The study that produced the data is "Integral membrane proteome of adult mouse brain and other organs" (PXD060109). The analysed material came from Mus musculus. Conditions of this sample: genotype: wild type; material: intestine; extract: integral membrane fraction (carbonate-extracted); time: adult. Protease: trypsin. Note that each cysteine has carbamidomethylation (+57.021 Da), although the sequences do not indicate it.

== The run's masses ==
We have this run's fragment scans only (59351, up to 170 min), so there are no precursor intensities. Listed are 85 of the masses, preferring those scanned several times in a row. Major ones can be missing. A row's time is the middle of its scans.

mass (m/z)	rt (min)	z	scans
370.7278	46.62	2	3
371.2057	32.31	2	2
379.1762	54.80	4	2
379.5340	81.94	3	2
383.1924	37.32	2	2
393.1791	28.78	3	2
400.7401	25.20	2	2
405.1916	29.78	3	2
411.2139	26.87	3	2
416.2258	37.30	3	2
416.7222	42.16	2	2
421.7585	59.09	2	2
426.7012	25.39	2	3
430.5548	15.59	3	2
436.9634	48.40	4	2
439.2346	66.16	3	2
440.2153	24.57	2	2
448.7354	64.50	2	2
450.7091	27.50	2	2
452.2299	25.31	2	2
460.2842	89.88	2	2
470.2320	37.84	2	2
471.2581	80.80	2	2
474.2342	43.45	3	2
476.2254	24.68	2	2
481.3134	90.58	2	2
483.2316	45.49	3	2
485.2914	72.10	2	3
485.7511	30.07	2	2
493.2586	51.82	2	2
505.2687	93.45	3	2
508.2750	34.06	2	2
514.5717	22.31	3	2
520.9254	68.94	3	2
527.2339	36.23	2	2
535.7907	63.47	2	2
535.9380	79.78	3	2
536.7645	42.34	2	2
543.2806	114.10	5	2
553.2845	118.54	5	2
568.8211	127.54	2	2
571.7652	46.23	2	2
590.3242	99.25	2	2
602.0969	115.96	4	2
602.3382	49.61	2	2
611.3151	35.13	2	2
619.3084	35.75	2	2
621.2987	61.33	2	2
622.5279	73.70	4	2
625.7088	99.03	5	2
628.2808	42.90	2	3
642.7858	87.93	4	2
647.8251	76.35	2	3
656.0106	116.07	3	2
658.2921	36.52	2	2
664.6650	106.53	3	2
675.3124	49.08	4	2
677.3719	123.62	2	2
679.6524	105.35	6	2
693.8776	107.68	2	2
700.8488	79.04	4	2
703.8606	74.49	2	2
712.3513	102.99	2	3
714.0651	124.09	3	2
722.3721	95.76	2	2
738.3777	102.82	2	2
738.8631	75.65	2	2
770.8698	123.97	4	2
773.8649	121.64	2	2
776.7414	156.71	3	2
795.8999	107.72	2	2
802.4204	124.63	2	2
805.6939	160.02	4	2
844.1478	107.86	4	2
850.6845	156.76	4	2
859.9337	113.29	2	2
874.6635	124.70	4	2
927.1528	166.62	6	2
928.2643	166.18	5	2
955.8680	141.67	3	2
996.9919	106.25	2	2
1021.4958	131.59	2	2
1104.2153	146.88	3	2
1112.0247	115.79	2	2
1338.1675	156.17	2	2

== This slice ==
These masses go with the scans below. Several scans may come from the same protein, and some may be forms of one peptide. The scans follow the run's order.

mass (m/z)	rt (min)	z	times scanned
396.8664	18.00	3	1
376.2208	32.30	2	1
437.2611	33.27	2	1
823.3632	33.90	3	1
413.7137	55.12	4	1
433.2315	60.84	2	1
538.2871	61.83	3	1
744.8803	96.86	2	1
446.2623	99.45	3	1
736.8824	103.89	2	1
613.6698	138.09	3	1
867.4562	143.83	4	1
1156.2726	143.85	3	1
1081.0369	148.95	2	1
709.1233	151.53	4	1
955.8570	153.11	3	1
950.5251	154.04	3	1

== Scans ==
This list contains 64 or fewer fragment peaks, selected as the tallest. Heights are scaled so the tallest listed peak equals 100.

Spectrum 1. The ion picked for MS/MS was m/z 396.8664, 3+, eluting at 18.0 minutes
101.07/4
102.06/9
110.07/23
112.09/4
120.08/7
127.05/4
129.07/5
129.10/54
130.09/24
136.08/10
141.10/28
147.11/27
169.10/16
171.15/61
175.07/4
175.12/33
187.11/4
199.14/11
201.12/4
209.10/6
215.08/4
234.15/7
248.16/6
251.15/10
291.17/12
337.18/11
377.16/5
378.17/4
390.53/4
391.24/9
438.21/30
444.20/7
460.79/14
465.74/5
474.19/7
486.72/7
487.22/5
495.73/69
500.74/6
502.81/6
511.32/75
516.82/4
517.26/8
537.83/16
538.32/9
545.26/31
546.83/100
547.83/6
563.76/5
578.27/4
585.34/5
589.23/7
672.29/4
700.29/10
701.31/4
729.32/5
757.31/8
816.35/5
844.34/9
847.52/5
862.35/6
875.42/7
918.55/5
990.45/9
Assignments: 147.11 -> y1, 234.15 -> y2, 291.17 -> y3, 517.26 -> y5, 337.18 -> y6++, 875.42 -> y8, 438.21 -> y8++, 990.45 -> y9, 495.73 -> y9++, 545.26 -> y10++, 199.14 -> b2, 129.10 -> y1-H2O, 130.09 -> y1-NH3, 486.72 -> y9-H2O++, 487.22 -> y9-NH3++, 171.15 -> a2, 474.19 -> internal DSDR, 102.06 -> imm(E), 112.09 -> imm(R-NH3)
Peptide candidates:
#1 VVDSDRPEGSK: 99%
From: Cadherin-13 (Cdh13, Q9WTR5)

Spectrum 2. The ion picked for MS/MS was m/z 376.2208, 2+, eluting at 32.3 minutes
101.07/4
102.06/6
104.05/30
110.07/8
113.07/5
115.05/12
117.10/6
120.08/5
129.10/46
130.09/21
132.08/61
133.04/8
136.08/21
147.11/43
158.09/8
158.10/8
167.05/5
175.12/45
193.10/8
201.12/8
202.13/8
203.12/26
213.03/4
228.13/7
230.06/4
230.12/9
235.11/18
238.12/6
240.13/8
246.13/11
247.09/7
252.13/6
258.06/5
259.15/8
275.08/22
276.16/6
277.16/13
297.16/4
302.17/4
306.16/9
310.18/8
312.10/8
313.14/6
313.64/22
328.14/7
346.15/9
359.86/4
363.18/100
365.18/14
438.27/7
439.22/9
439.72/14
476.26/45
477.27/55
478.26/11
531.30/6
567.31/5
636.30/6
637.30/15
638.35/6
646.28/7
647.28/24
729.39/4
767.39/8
Assignments: nothing assigned
Peptide candidates: no peptide assigned

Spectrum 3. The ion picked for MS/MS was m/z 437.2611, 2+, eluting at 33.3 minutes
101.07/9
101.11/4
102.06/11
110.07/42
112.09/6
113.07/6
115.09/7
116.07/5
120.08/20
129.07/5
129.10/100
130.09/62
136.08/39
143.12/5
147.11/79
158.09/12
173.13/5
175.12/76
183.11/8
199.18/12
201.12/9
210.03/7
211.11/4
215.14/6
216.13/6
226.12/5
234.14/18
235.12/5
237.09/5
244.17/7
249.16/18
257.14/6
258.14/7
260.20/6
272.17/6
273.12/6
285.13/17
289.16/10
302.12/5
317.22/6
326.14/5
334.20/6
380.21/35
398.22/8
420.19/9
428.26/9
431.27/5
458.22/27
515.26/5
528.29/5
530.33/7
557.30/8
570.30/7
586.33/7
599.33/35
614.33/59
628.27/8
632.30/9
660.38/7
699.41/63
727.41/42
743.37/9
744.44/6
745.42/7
Assignments: 147.11 -> y1, 260.20 -> y2, 317.22 -> y3, 660.38 -> y6, 557.30 -> b5, 614.33 -> b6, 727.41 -> b7, 129.10 -> y1-H2O, 130.09 -> y1-NH3, 201.12 -> y4-NH3++, 326.14 -> b3-NH3, 586.33 -> a6, 699.41 -> a7, 428.26 -> prec-H2O++, 101.11 -> imm(K), 102.06 -> imm(E), 112.09 -> imm(R-NH3)
Peptide candidates:
#1 GRELTGLK: 95%
From: Lamin-B1 (Lmnb1, P14733)

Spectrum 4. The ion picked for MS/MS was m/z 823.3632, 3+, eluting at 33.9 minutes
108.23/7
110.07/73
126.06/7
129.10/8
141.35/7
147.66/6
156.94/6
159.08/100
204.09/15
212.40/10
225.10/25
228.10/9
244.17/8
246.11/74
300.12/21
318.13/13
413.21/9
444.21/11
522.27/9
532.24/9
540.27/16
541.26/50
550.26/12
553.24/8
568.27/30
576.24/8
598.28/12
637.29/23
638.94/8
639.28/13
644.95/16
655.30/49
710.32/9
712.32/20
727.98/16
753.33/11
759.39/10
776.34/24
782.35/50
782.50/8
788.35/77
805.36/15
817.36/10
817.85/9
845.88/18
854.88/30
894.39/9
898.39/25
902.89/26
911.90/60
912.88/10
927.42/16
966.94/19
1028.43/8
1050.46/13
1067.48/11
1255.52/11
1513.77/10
Assignments: nothing assigned
Peptide candidates: no peptide assigned

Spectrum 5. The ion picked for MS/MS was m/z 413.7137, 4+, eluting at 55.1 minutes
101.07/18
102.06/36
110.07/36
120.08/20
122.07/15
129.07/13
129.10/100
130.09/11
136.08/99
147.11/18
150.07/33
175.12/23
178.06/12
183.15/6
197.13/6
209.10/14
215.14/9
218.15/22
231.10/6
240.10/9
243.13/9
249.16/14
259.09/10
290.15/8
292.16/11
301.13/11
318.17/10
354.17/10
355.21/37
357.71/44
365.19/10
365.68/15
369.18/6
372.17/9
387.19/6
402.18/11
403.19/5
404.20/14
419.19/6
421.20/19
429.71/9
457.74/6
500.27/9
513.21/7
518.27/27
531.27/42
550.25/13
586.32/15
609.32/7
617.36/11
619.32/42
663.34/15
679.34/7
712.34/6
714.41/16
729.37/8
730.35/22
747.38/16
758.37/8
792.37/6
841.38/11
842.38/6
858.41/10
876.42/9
Assignments: 147.11 -> y1, 218.15 -> y2, 355.21 -> y3, 518.27 -> y4, 619.32 -> y5, 747.38 -> y6, 876.42 -> y7, 663.34 -> b5, 129.10 -> y1-H2O, 130.09 -> y1-NH3, 729.37 -> y6-H2O, 730.35 -> y6-NH3, 365.19 -> y6-H2O++, 365.68 -> y6-NH3++, 858.41 -> y7-H2O, 429.71 -> y7-H2O++, 679.34 -> y11-H2O++, 249.16 -> a2, 369.18 -> internal KEE-H2O, 387.19 -> internal KEE, 402.18 -> internal TYH, 500.27 -> internal KEEL, 550.25 -> internal YKEE, 101.07 -> imm(Q), 102.06 -> imm(E), 110.07 -> imm(H), 136.08 -> imm(Y)
Peptide candidates:
#1 LYKEELEQTYHAK: 99%
From: Lamin-B1 (Lmnb1, P14733)

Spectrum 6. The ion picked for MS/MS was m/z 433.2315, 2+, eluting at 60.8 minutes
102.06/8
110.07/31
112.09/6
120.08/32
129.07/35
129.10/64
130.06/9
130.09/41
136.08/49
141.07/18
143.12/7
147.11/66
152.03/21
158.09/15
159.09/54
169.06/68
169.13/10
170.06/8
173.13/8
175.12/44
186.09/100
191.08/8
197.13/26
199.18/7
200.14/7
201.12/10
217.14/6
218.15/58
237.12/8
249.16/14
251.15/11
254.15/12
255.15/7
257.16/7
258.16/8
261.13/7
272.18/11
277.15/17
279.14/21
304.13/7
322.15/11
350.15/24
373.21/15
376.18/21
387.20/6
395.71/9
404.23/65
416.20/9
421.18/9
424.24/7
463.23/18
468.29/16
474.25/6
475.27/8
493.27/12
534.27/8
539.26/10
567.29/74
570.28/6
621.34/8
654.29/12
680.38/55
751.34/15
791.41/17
Assignments: 147.11 -> y1, 218.15 -> y2, 404.23 -> y3, 567.29 -> y4, 680.38 -> y5, 186.09 -> b2, 129.10 -> y1-H2O, 130.09 -> y1-NH3, 200.14 -> y2-H2O, 201.12 -> y2-NH3, 387.20 -> y3-NH3, 791.41 -> y6-NH3, 169.06 -> b2-NH3, 158.09 -> a2, 249.16 -> internal IY-CO, 277.15 -> internal IY, 322.15 -> internal YW-CO, 350.15 -> internal YW, 421.18 -> internal YWA, 463.23 -> internal IYW, 534.27 -> internal IYWA, 136.08 -> imm(Y), 159.09 -> imm(W)
Peptide candidates:
#1 GQIYWAK: 99%
From: GPI-anchor transamidase component GPAA1 (Gpaa1, Q9WTK3)

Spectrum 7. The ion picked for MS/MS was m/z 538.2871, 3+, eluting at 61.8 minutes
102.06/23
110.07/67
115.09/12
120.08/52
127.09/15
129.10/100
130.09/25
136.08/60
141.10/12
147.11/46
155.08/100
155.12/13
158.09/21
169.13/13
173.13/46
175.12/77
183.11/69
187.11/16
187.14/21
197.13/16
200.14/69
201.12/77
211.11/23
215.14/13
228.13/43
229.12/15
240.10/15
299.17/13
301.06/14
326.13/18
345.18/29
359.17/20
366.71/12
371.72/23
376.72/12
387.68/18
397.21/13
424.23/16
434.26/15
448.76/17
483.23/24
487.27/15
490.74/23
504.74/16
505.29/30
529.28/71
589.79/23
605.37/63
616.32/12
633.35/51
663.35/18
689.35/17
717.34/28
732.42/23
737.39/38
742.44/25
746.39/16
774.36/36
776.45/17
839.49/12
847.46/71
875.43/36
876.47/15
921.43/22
Assignments: 175.12 -> y1, 605.37 -> y5, 742.44 -> y6, 371.72 -> y6++, 839.49 -> y7, 448.76 -> y8++, 483.23 -> b5, 717.34 -> b7, 359.17 -> b7++, 774.36 -> b8, 387.68 -> b8++, 504.74 -> b10++, 589.79 -> b12++, 158.09 -> y1-NH3, 155.08 -> a2, 689.35 -> a7, 110.07 -> imm(H), 120.08 -> imm(F)
Peptide candidates:
#1 [-17.0265]-QASGRPHGPHGLFLR: 99%
From: GPI-anchor transamidase component GPAA1 (Gpaa1, Q9WTK3)

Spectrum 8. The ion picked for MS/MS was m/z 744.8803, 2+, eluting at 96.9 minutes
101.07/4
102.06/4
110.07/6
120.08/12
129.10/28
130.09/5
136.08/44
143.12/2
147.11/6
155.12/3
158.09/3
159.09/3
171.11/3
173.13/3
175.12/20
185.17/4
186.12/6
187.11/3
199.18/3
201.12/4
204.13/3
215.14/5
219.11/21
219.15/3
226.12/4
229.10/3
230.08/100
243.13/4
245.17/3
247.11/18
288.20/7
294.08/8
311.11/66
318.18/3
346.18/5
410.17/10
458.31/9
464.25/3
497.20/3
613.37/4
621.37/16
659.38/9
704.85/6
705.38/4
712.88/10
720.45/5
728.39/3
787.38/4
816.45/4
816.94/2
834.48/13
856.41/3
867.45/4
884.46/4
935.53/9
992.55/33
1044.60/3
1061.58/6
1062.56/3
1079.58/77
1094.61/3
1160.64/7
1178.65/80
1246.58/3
Assignments: 175.12 -> y1, 288.20 -> y2, 458.31 -> y4, 621.37 -> y5, 720.45 -> y6, 834.48 -> y7, 935.53 -> y8, 992.55 -> y9, 1079.58 -> y10, 1178.65 -> y11, 311.11 -> b2, 410.17 -> b3, 497.20 -> b4, 158.09 -> y1-NH3, 1061.58 -> y10-H2O, 1062.56 -> y10-NH3, 1160.64 -> y11-H2O, 247.11 -> b2-CH4SO, 346.18 -> b3-CH4SO, 712.88 -> prec-CH4SO++, 143.12 -> internal GI-CO, 171.11 -> internal GI, 187.11 -> internal VS, 136.08 -> imm(Y)
Peptide candidates:
#1 YM[+15.9949]VSGTNVYGILR: 99%
From: GPI-anchor transamidase component GPAA1 (Gpaa1, Q9WTK3)

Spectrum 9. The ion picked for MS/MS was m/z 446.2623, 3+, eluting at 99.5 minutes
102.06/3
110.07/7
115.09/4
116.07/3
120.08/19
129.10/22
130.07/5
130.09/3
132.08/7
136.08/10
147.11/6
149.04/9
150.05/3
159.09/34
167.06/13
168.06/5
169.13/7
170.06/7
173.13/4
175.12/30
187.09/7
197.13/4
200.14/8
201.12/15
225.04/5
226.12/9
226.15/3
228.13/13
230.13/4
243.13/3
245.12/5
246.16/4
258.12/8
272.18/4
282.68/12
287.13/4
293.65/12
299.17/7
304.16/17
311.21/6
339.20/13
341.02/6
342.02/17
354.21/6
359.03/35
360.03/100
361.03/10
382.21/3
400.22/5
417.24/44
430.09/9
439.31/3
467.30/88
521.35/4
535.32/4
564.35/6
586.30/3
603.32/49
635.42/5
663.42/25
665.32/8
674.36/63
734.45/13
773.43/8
Assignments: 175.12 -> y1, 304.16 -> y2, 417.24 -> y3, 603.32 -> y4, 674.36 -> y5, 773.43 -> y6, 226.15 -> b2, 354.21 -> b4, 467.30 -> b5, 564.35 -> b6, 282.68 -> b6++, 663.42 -> b7, 734.45 -> b8, 287.13 -> y2-NH3, 400.22 -> y3-NH3, 586.30 -> y4-NH3, 293.65 -> y4-NH3++, 635.42 -> a7, 169.13 -> internal PV-CO, 197.13 -> internal PV, 226.12 -> internal PGA, 230.13 -> internal AW-CO, 243.13 -> internal LE, 258.12 -> internal AW, 339.20 -> internal PGAL, 535.32 -> internal PGALPV, 102.06 -> imm(E), 159.09 -> imm(W)
Peptide candidates:
#1 KPGALPVAWLER: 99%
From: GPI-anchor transamidase component GPAA1 (Gpaa1, Q9WTK3)

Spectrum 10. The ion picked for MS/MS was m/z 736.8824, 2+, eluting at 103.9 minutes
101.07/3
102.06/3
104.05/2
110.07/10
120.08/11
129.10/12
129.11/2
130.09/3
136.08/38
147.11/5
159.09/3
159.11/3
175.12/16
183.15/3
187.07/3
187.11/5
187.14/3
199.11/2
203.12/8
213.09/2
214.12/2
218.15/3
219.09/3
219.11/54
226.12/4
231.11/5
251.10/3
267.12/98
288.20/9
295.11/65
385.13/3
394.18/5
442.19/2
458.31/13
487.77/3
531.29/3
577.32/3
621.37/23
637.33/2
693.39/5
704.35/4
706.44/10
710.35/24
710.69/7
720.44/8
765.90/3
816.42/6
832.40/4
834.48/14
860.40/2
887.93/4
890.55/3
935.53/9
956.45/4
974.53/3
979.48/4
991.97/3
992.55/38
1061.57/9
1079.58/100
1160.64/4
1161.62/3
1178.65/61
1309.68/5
Against scan 8, the neutral mass is about 16.00 Da lighter. Recurring here: scan 8's y4, y5, y6, y7, y8, y9, y10 and y11. Shifted by that mass: scan 8's b2 to 295.11, b3 to 394.18.
Assignments: 175.12 -> y1, 288.20 -> y2, 458.31 -> y4, 621.37 -> y5, 720.44 -> y6, 834.48 -> y7, 935.53 -> y8, 992.55 -> y9, 1079.58 -> y10, 1178.65 -> y11, 1309.68 -> y12, 295.11 -> b2, 394.18 -> b3, 974.53 -> y9-H2O, 487.77 -> y9-H2O++, 1061.57 -> y10-H2O, 531.29 -> y10-H2O++, 1160.64 -> y11-H2O, 1161.62 -> y11-NH3, 267.12 -> a2, 159.11 -> internal VS-CO, 187.11 -> internal VS, 203.12 -> internal MV-CO, 214.12 -> internal NV, 231.11 -> internal MV, 104.05 -> imm(M), 129.11 -> imm(R), 136.08 -> imm(Y)
Peptide candidates:
#1 YMVSGTNVYGILR: 99%
From: GPI-anchor transamidase component GPAA1 (Gpaa1, Q9WTK3)

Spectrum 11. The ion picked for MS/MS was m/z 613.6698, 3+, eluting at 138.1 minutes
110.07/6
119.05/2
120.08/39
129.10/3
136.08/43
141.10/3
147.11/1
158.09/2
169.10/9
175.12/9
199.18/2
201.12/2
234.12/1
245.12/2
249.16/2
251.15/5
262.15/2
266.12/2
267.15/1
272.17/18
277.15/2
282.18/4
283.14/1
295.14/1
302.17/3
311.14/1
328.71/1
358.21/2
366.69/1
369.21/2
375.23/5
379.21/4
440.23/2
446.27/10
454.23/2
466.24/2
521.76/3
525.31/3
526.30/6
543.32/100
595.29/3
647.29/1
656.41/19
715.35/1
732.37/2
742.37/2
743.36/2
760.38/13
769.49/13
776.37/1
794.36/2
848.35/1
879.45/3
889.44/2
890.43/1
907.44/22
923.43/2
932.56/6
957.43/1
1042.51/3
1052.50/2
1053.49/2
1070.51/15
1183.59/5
Assignments: 175.12 -> y1, 262.15 -> y2, 375.23 -> y3, 446.27 -> y4, 543.32 -> y5, 272.17 -> y5++, 656.41 -> y6, 328.71 -> y6++, 769.49 -> y7, 932.56 -> y8, 251.15 -> b2, 379.21 -> b3, 466.24 -> b4, 760.38 -> b6, 907.44 -> b7, 454.23 -> b7++, 1070.51 -> b8, 1183.59 -> b9, 158.09 -> y1-NH3, 245.12 -> y2-NH3, 358.21 -> y3-NH3, 525.31 -> y5-H2O, 526.30 -> y5-NH3, 595.29 -> b5-H2O, 742.37 -> b6-H2O, 743.36 -> b6-NH3, 889.44 -> b7-H2O, 1052.50 -> b8-H2O, 879.45 -> a7, 1042.51 -> a8, 141.10 -> internal PA-CO, 169.10 -> internal PA, 201.12 -> internal LS, 249.16 -> internal YL-CO, 266.12 -> internal HQ, 267.15 -> internal FF-CO, 277.15 -> internal YL, 282.18 -> internal LPA, 283.14 -> internal FY-CO, 295.14 -> internal FF, 311.14 -> internal FY, 369.21 -> internal PALS, 110.07 -> imm(H), 120.08 -> imm(F), 136.08 -> imm(Y)
Peptide candidates:
#1 LHQSFFFYLLPALSR: 99%
From: GPI-anchor transamidase component GPAA1 (Gpaa1, Q9WTK3)

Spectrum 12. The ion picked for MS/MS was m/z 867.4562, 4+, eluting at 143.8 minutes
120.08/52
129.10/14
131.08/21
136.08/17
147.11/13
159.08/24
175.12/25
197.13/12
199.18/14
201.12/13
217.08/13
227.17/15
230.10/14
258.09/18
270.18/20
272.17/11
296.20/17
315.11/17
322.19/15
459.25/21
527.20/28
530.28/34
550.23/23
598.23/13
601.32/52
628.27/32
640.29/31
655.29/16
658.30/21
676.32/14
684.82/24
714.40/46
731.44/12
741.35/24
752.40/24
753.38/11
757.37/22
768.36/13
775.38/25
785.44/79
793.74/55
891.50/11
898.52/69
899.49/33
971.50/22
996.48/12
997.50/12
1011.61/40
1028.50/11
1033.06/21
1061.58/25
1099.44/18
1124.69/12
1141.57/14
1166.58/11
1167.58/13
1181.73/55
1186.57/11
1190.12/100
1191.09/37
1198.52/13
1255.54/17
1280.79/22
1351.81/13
Assignments: 175.12 -> y1, 322.19 -> y2, 459.25 -> y3, 530.28 -> y4, 601.32 -> y5, 714.40 -> y6, 785.44 -> y7, 898.52 -> y8, 1011.61 -> y9, 1124.69 -> y10, 1181.73 -> y11, 1280.79 -> y12, 1351.81 -> y13, 891.50 -> y17++, 1033.06 -> y20++, 1061.58 -> y21++, 1141.57 -> y22++, 1190.12 -> y23++, 793.74 -> y23+++, 159.08 -> b2, 676.32 -> b7, 775.38 -> b8, 658.30 -> b7-H2O, 757.37 -> b8-H2O, 971.50 -> b10-H2O, 131.08 -> a2, 197.13 -> internal VP, 199.18 -> internal LL-CO, 201.12 -> internal SL, 217.08 -> internal ES, 227.17 -> internal LL, 230.10 -> internal PC-CO, 258.09 -> internal PC, 270.18 -> internal VGL, 315.11 -> internal PCG, 527.20 -> internal PCGPD, 598.23 -> internal PCGPDA, 120.08 -> imm(F)
Peptide candidates:
#1 SASTESLVLTVPCGPDATNSQAVGLLLALAAHFR: 99%
From: GPI-anchor transamidase component GPAA1 (Gpaa1, Q9WTK3)

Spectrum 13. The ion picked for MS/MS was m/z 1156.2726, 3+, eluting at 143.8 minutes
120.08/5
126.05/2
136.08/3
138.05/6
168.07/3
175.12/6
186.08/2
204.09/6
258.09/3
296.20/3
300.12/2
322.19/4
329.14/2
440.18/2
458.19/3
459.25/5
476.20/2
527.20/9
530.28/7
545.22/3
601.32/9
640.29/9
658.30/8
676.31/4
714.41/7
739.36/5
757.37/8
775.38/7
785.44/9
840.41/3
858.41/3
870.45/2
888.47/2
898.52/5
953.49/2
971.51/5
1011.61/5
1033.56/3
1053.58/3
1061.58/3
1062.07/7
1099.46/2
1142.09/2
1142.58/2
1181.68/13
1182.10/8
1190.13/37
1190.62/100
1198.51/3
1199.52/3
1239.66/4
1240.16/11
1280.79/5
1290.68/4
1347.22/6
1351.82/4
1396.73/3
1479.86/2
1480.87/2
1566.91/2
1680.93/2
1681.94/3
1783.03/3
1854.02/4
Same neutral mass as scan 12, in a different charge state and at about the same time. Shared peaks include that scan's y6, y7, y8, y9, y12, y13, y21++ and y23++.
Assignments: 175.12 -> y1, 322.19 -> y2, 459.25 -> y3, 530.28 -> y4, 601.32 -> y5, 714.41 -> y6, 785.44 -> y7, 898.52 -> y8, 1011.61 -> y9, 1280.79 -> y12, 1351.82 -> y13, 1479.86 -> y14, 1566.91 -> y15, 1680.93 -> y16, 1061.58 -> y21++, 1190.13 -> y23++, 1239.66 -> y24++, 476.20 -> b5, 676.31 -> b7, 775.38 -> b8, 888.47 -> b9, 329.14 -> b4-H2O, 458.19 -> b5-H2O, 545.22 -> b6-H2O, 658.30 -> b7-H2O, 757.37 -> b8-H2O, 870.45 -> b9-H2O, 971.51 -> b10-H2O, 120.08 -> imm(F), 1240.16 -> y24++ iso1, 1480.87 -> y14 iso1, 1681.94 -> y16 iso1
Peptide candidates:
#1 SASTESLVLTVPCGPDATNSQAVGLLLALAAHFR: 99%
From: GPI-anchor transamidase component GPAA1 (Gpaa1, Q9WTK3)

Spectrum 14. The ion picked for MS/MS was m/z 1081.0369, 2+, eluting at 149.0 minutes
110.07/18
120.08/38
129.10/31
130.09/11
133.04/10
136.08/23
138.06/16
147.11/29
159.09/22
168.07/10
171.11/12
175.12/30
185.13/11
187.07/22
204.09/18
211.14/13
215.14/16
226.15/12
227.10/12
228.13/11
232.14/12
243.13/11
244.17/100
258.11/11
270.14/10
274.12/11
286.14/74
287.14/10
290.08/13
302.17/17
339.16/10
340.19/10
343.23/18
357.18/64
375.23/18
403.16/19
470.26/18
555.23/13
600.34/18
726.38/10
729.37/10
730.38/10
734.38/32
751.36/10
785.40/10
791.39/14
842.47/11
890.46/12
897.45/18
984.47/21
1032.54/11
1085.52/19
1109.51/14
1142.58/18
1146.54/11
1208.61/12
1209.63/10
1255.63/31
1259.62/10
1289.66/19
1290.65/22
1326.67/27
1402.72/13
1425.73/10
Assignments: 147.11 -> y1, 244.17 -> y2, 343.23 -> y3, 600.34 -> y5, 729.37 -> y6, 842.47 -> y7, 1142.58 -> y9, 1289.66 -> y10, 1402.72 -> y11, 187.07 -> b2, 286.14 -> b3, 357.18 -> b4, 470.26 -> b5, 129.10 -> y1-H2O, 130.09 -> y1-NH3, 226.15 -> y2-H2O, 339.16 -> b4-H2O, 171.11 -> internal AV, 185.13 -> internal AL, 215.14 -> internal EL-CO, 243.13 -> internal EL, 258.11 -> internal EQ, 274.12 -> internal LC, 290.08 -> internal CE, 403.16 -> internal LCE, 120.08 -> imm(F), 133.04 -> imm(C(cam)), 159.09 -> imm(W)
Peptide candidates:
#1 DAVALCELFNWLEQEVPK: 99%
From: Xaa-Pro aminopeptidase 1 (Xpnpep1, Q6P1B1)

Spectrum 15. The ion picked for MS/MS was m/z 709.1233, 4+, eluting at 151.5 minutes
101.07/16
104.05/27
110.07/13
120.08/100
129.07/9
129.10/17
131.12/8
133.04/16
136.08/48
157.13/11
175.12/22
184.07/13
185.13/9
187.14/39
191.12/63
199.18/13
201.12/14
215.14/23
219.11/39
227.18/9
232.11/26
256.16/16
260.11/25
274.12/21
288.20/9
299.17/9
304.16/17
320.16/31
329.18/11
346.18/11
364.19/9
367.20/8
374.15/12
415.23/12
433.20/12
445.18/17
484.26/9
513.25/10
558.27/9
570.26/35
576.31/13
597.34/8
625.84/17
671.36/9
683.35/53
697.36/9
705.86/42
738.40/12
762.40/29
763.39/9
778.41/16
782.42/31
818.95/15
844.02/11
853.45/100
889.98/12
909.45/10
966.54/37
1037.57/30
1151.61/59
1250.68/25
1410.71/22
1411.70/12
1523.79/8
Assignments: 175.12 -> y1, 304.16 -> y2, 433.20 -> y3, 570.26 -> y4, 782.42 -> y6, 853.45 -> y7, 966.54 -> y8, 1037.57 -> y9, 1151.61 -> y10, 576.31 -> y10++, 1250.68 -> y11, 625.84 -> y11++, 1410.71 -> y12, 705.86 -> y12++, 1523.79 -> y13, 762.40 -> y13++, 818.95 -> y14++, 889.98 -> y16++, 219.11 -> b2, 320.16 -> b3, 683.35 -> b6, 415.23 -> b4-H2O, 778.41 -> b7-H2O, 909.45 -> b8-H2O, 191.12 -> a2, 157.13 -> internal AL-CO, 185.13 -> internal AL, 187.14 -> internal TL-CO, 199.18 -> internal LL-CO, 201.12 -> internal SL, 215.14 -> internal TL, 227.18 -> internal LL, 232.11 -> internal MQ-CO, 256.16 -> internal AAL, 260.11 -> internal MQ, 274.12 -> internal LC, 299.17 -> internal NAI, 346.18 -> internal LYS-H2O, 364.19 -> internal LYS, 374.15 -> internal CVN, 445.18 -> internal CVNA, 101.07 -> imm(Q), 104.05 -> imm(M), 110.07 -> imm(H), 120.08 -> imm(F), 133.04 -> imm(C(cam)), 136.08 -> imm(Y)
Peptide candidates:
#1 AFTLYSLMQAALLCVNAIAVLHEER: 99%
From: Immediate early response 3-interacting protein 1 (Ier3ip1, Q9CR20)

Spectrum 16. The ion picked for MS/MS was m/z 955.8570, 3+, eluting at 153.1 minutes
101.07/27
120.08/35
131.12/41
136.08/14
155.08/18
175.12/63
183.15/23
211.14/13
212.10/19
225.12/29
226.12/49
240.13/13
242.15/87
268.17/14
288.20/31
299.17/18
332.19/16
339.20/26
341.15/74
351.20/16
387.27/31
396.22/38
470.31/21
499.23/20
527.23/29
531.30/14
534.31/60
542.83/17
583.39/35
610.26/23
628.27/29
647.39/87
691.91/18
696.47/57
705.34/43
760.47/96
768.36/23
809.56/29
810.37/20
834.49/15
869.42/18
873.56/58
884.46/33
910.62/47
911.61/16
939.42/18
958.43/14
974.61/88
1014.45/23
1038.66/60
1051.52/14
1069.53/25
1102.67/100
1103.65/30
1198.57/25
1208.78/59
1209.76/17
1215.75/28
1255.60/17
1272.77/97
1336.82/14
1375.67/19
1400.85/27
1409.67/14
Assignments: 175.12 -> y1, 288.20 -> y2, 387.27 -> y3, 534.31 -> y4, 647.39 -> y5, 760.47 -> y6, 873.56 -> y7, 974.61 -> y8, 1102.67 -> y9, 1215.75 -> y10, 1272.77 -> y11, 834.49 -> y15++, 242.15 -> b2, 339.20 -> b3, 768.36 -> b6, 869.42 -> b7, 1069.53 -> b9, 1198.57 -> b10, 1255.60 -> b11, 470.31 -> y4-CH4SO, 583.39 -> y5-CH4SO, 696.47 -> y6-CH4SO, 809.56 -> y7-CH4SO, 1038.66 -> y9-CH4SO, 542.83 -> y9-H2O++, 691.91 -> y12-H2O++, 225.12 -> b2-NH3, 939.42 -> b8-NH3, 1051.52 -> b9-H2O, 155.08 -> internal GP, 183.15 -> internal PL-CO, 211.14 -> internal PL, 226.12 -> internal QP, 268.17 -> internal GPL, 299.17 -> internal LQG, 341.15 -> internal PQD, 396.22 -> internal GPLQ, 527.23 -> internal PQDW, 628.27 -> internal PQDWT, 101.07 -> imm(Q)
Peptide candidates:
#1 LQPQDWTSLEGPLQGLQTLLLM[+15.9949]VLR: 99%
From: GPI-anchor transamidase component GPAA1 (Gpaa1, Q9WTK3)

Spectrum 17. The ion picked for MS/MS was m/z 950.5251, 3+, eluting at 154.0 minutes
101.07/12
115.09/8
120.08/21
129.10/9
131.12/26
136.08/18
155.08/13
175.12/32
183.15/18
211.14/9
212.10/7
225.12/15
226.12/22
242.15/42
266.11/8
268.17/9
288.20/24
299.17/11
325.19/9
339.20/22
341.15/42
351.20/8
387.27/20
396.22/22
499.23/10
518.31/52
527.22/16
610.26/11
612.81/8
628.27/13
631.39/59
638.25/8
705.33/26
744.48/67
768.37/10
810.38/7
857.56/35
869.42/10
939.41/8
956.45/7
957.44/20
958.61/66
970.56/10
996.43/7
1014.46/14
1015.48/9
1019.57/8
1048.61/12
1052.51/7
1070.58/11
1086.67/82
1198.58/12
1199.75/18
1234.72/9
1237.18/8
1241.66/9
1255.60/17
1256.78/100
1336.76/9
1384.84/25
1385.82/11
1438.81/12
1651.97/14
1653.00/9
Relative to scan 16, this peptide measures about 16.00 Da lighter. Shared peaks include that scan's b3, b6, b7, b10, b11, y1, y2 and y3. Moved by the same mass: that scan's y4 to 518.31, y5 to 631.39, y6 to 744.48, y7 to 857.56, y8 to 958.61.
Assignments: 175.12 -> y1, 288.20 -> y2, 387.27 -> y3, 518.31 -> y4, 631.39 -> y5, 744.48 -> y6, 857.56 -> y7, 958.61 -> y8, 1086.67 -> y9, 1199.75 -> y10, 1256.78 -> y11, 1384.84 -> y12, 1651.97 -> y15, 242.15 -> b2, 339.20 -> b3, 768.37 -> b6, 869.42 -> b7, 956.45 -> b8, 1198.58 -> b10, 1255.60 -> b11, 225.12 -> b2-NH3, 939.41 -> b8-NH3, 1052.51 -> b9-NH3, 155.08 -> internal GP, 183.15 -> internal PL-CO, 211.14 -> internal PL, 226.12 -> internal QP, 268.17 -> internal GPL, 299.17 -> internal LQG, 341.15 -> internal PQD, 396.22 -> internal GPLQ, 527.22 -> internal PQDW, 628.27 -> internal PQDWT, 101.07 -> imm(Q)
Peptide candidates:
#1 LQPQDWTSLEGPLQGLQTLLLMVLR: 99%
From: GPI-anchor transamidase component GPAA1 (Gpaa1, Q9WTK3)

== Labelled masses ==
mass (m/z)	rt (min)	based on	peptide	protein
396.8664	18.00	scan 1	VVDSDRPEGSK	Cdh13
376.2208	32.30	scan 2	unassigned	-
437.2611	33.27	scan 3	GRELTGLK	Lmnb1
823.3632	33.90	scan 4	unassigned	-
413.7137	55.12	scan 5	LYKEELEQTYHAK	Lmnb1
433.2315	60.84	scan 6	GQIYWAK	Gpaa1
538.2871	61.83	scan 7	[-17.0265]-QASGRPHGPHGLFLR	Gpaa1
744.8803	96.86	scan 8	YM[+15.9949]VSGTNVYGILR	Gpaa1
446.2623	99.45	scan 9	KPGALPVAWLER	Gpaa1
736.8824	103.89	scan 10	YMVSGTNVYGILR	Gpaa1
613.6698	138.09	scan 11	LHQSFFFYLLPALSR	Gpaa1
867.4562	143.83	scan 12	SASTESLVLTVPCGPDATNSQAVGLLLALAAHFR	Gpaa1
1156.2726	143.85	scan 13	SASTESLVLTVPCGPDATNSQAVGLLLALAAHFR	Gpaa1
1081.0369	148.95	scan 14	DAVALCELFNWLEQEVPK	Xpnpep1
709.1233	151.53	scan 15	AFTLYSLMQAALLCVNAIAVLHEER	Ier3ip1
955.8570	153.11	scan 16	LQPQDWTSLEGPLQGLQTLLLM[+15.9949]VLR	Gpaa1
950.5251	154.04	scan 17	LQPQDWTSLEGPLQGLQTLLLMVLR	Gpaa1

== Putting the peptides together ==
- Scans 3 and 5: 2 peptides of Lamin-B1 (Lmnb1, P14733). These scans cover residues 73-80 and 260-272 of its 588 residues.
- Scans 6, 7, 8, 9, 10, 11, 12, 13, 16 and 17: 7 peptides of GPI-anchor transamidase component GPAA1 (Gpaa1, Q9WTK3). These scans cover residues 83-94, 122-134, 138-178, 272-311 and 353-367 of its 621 residues.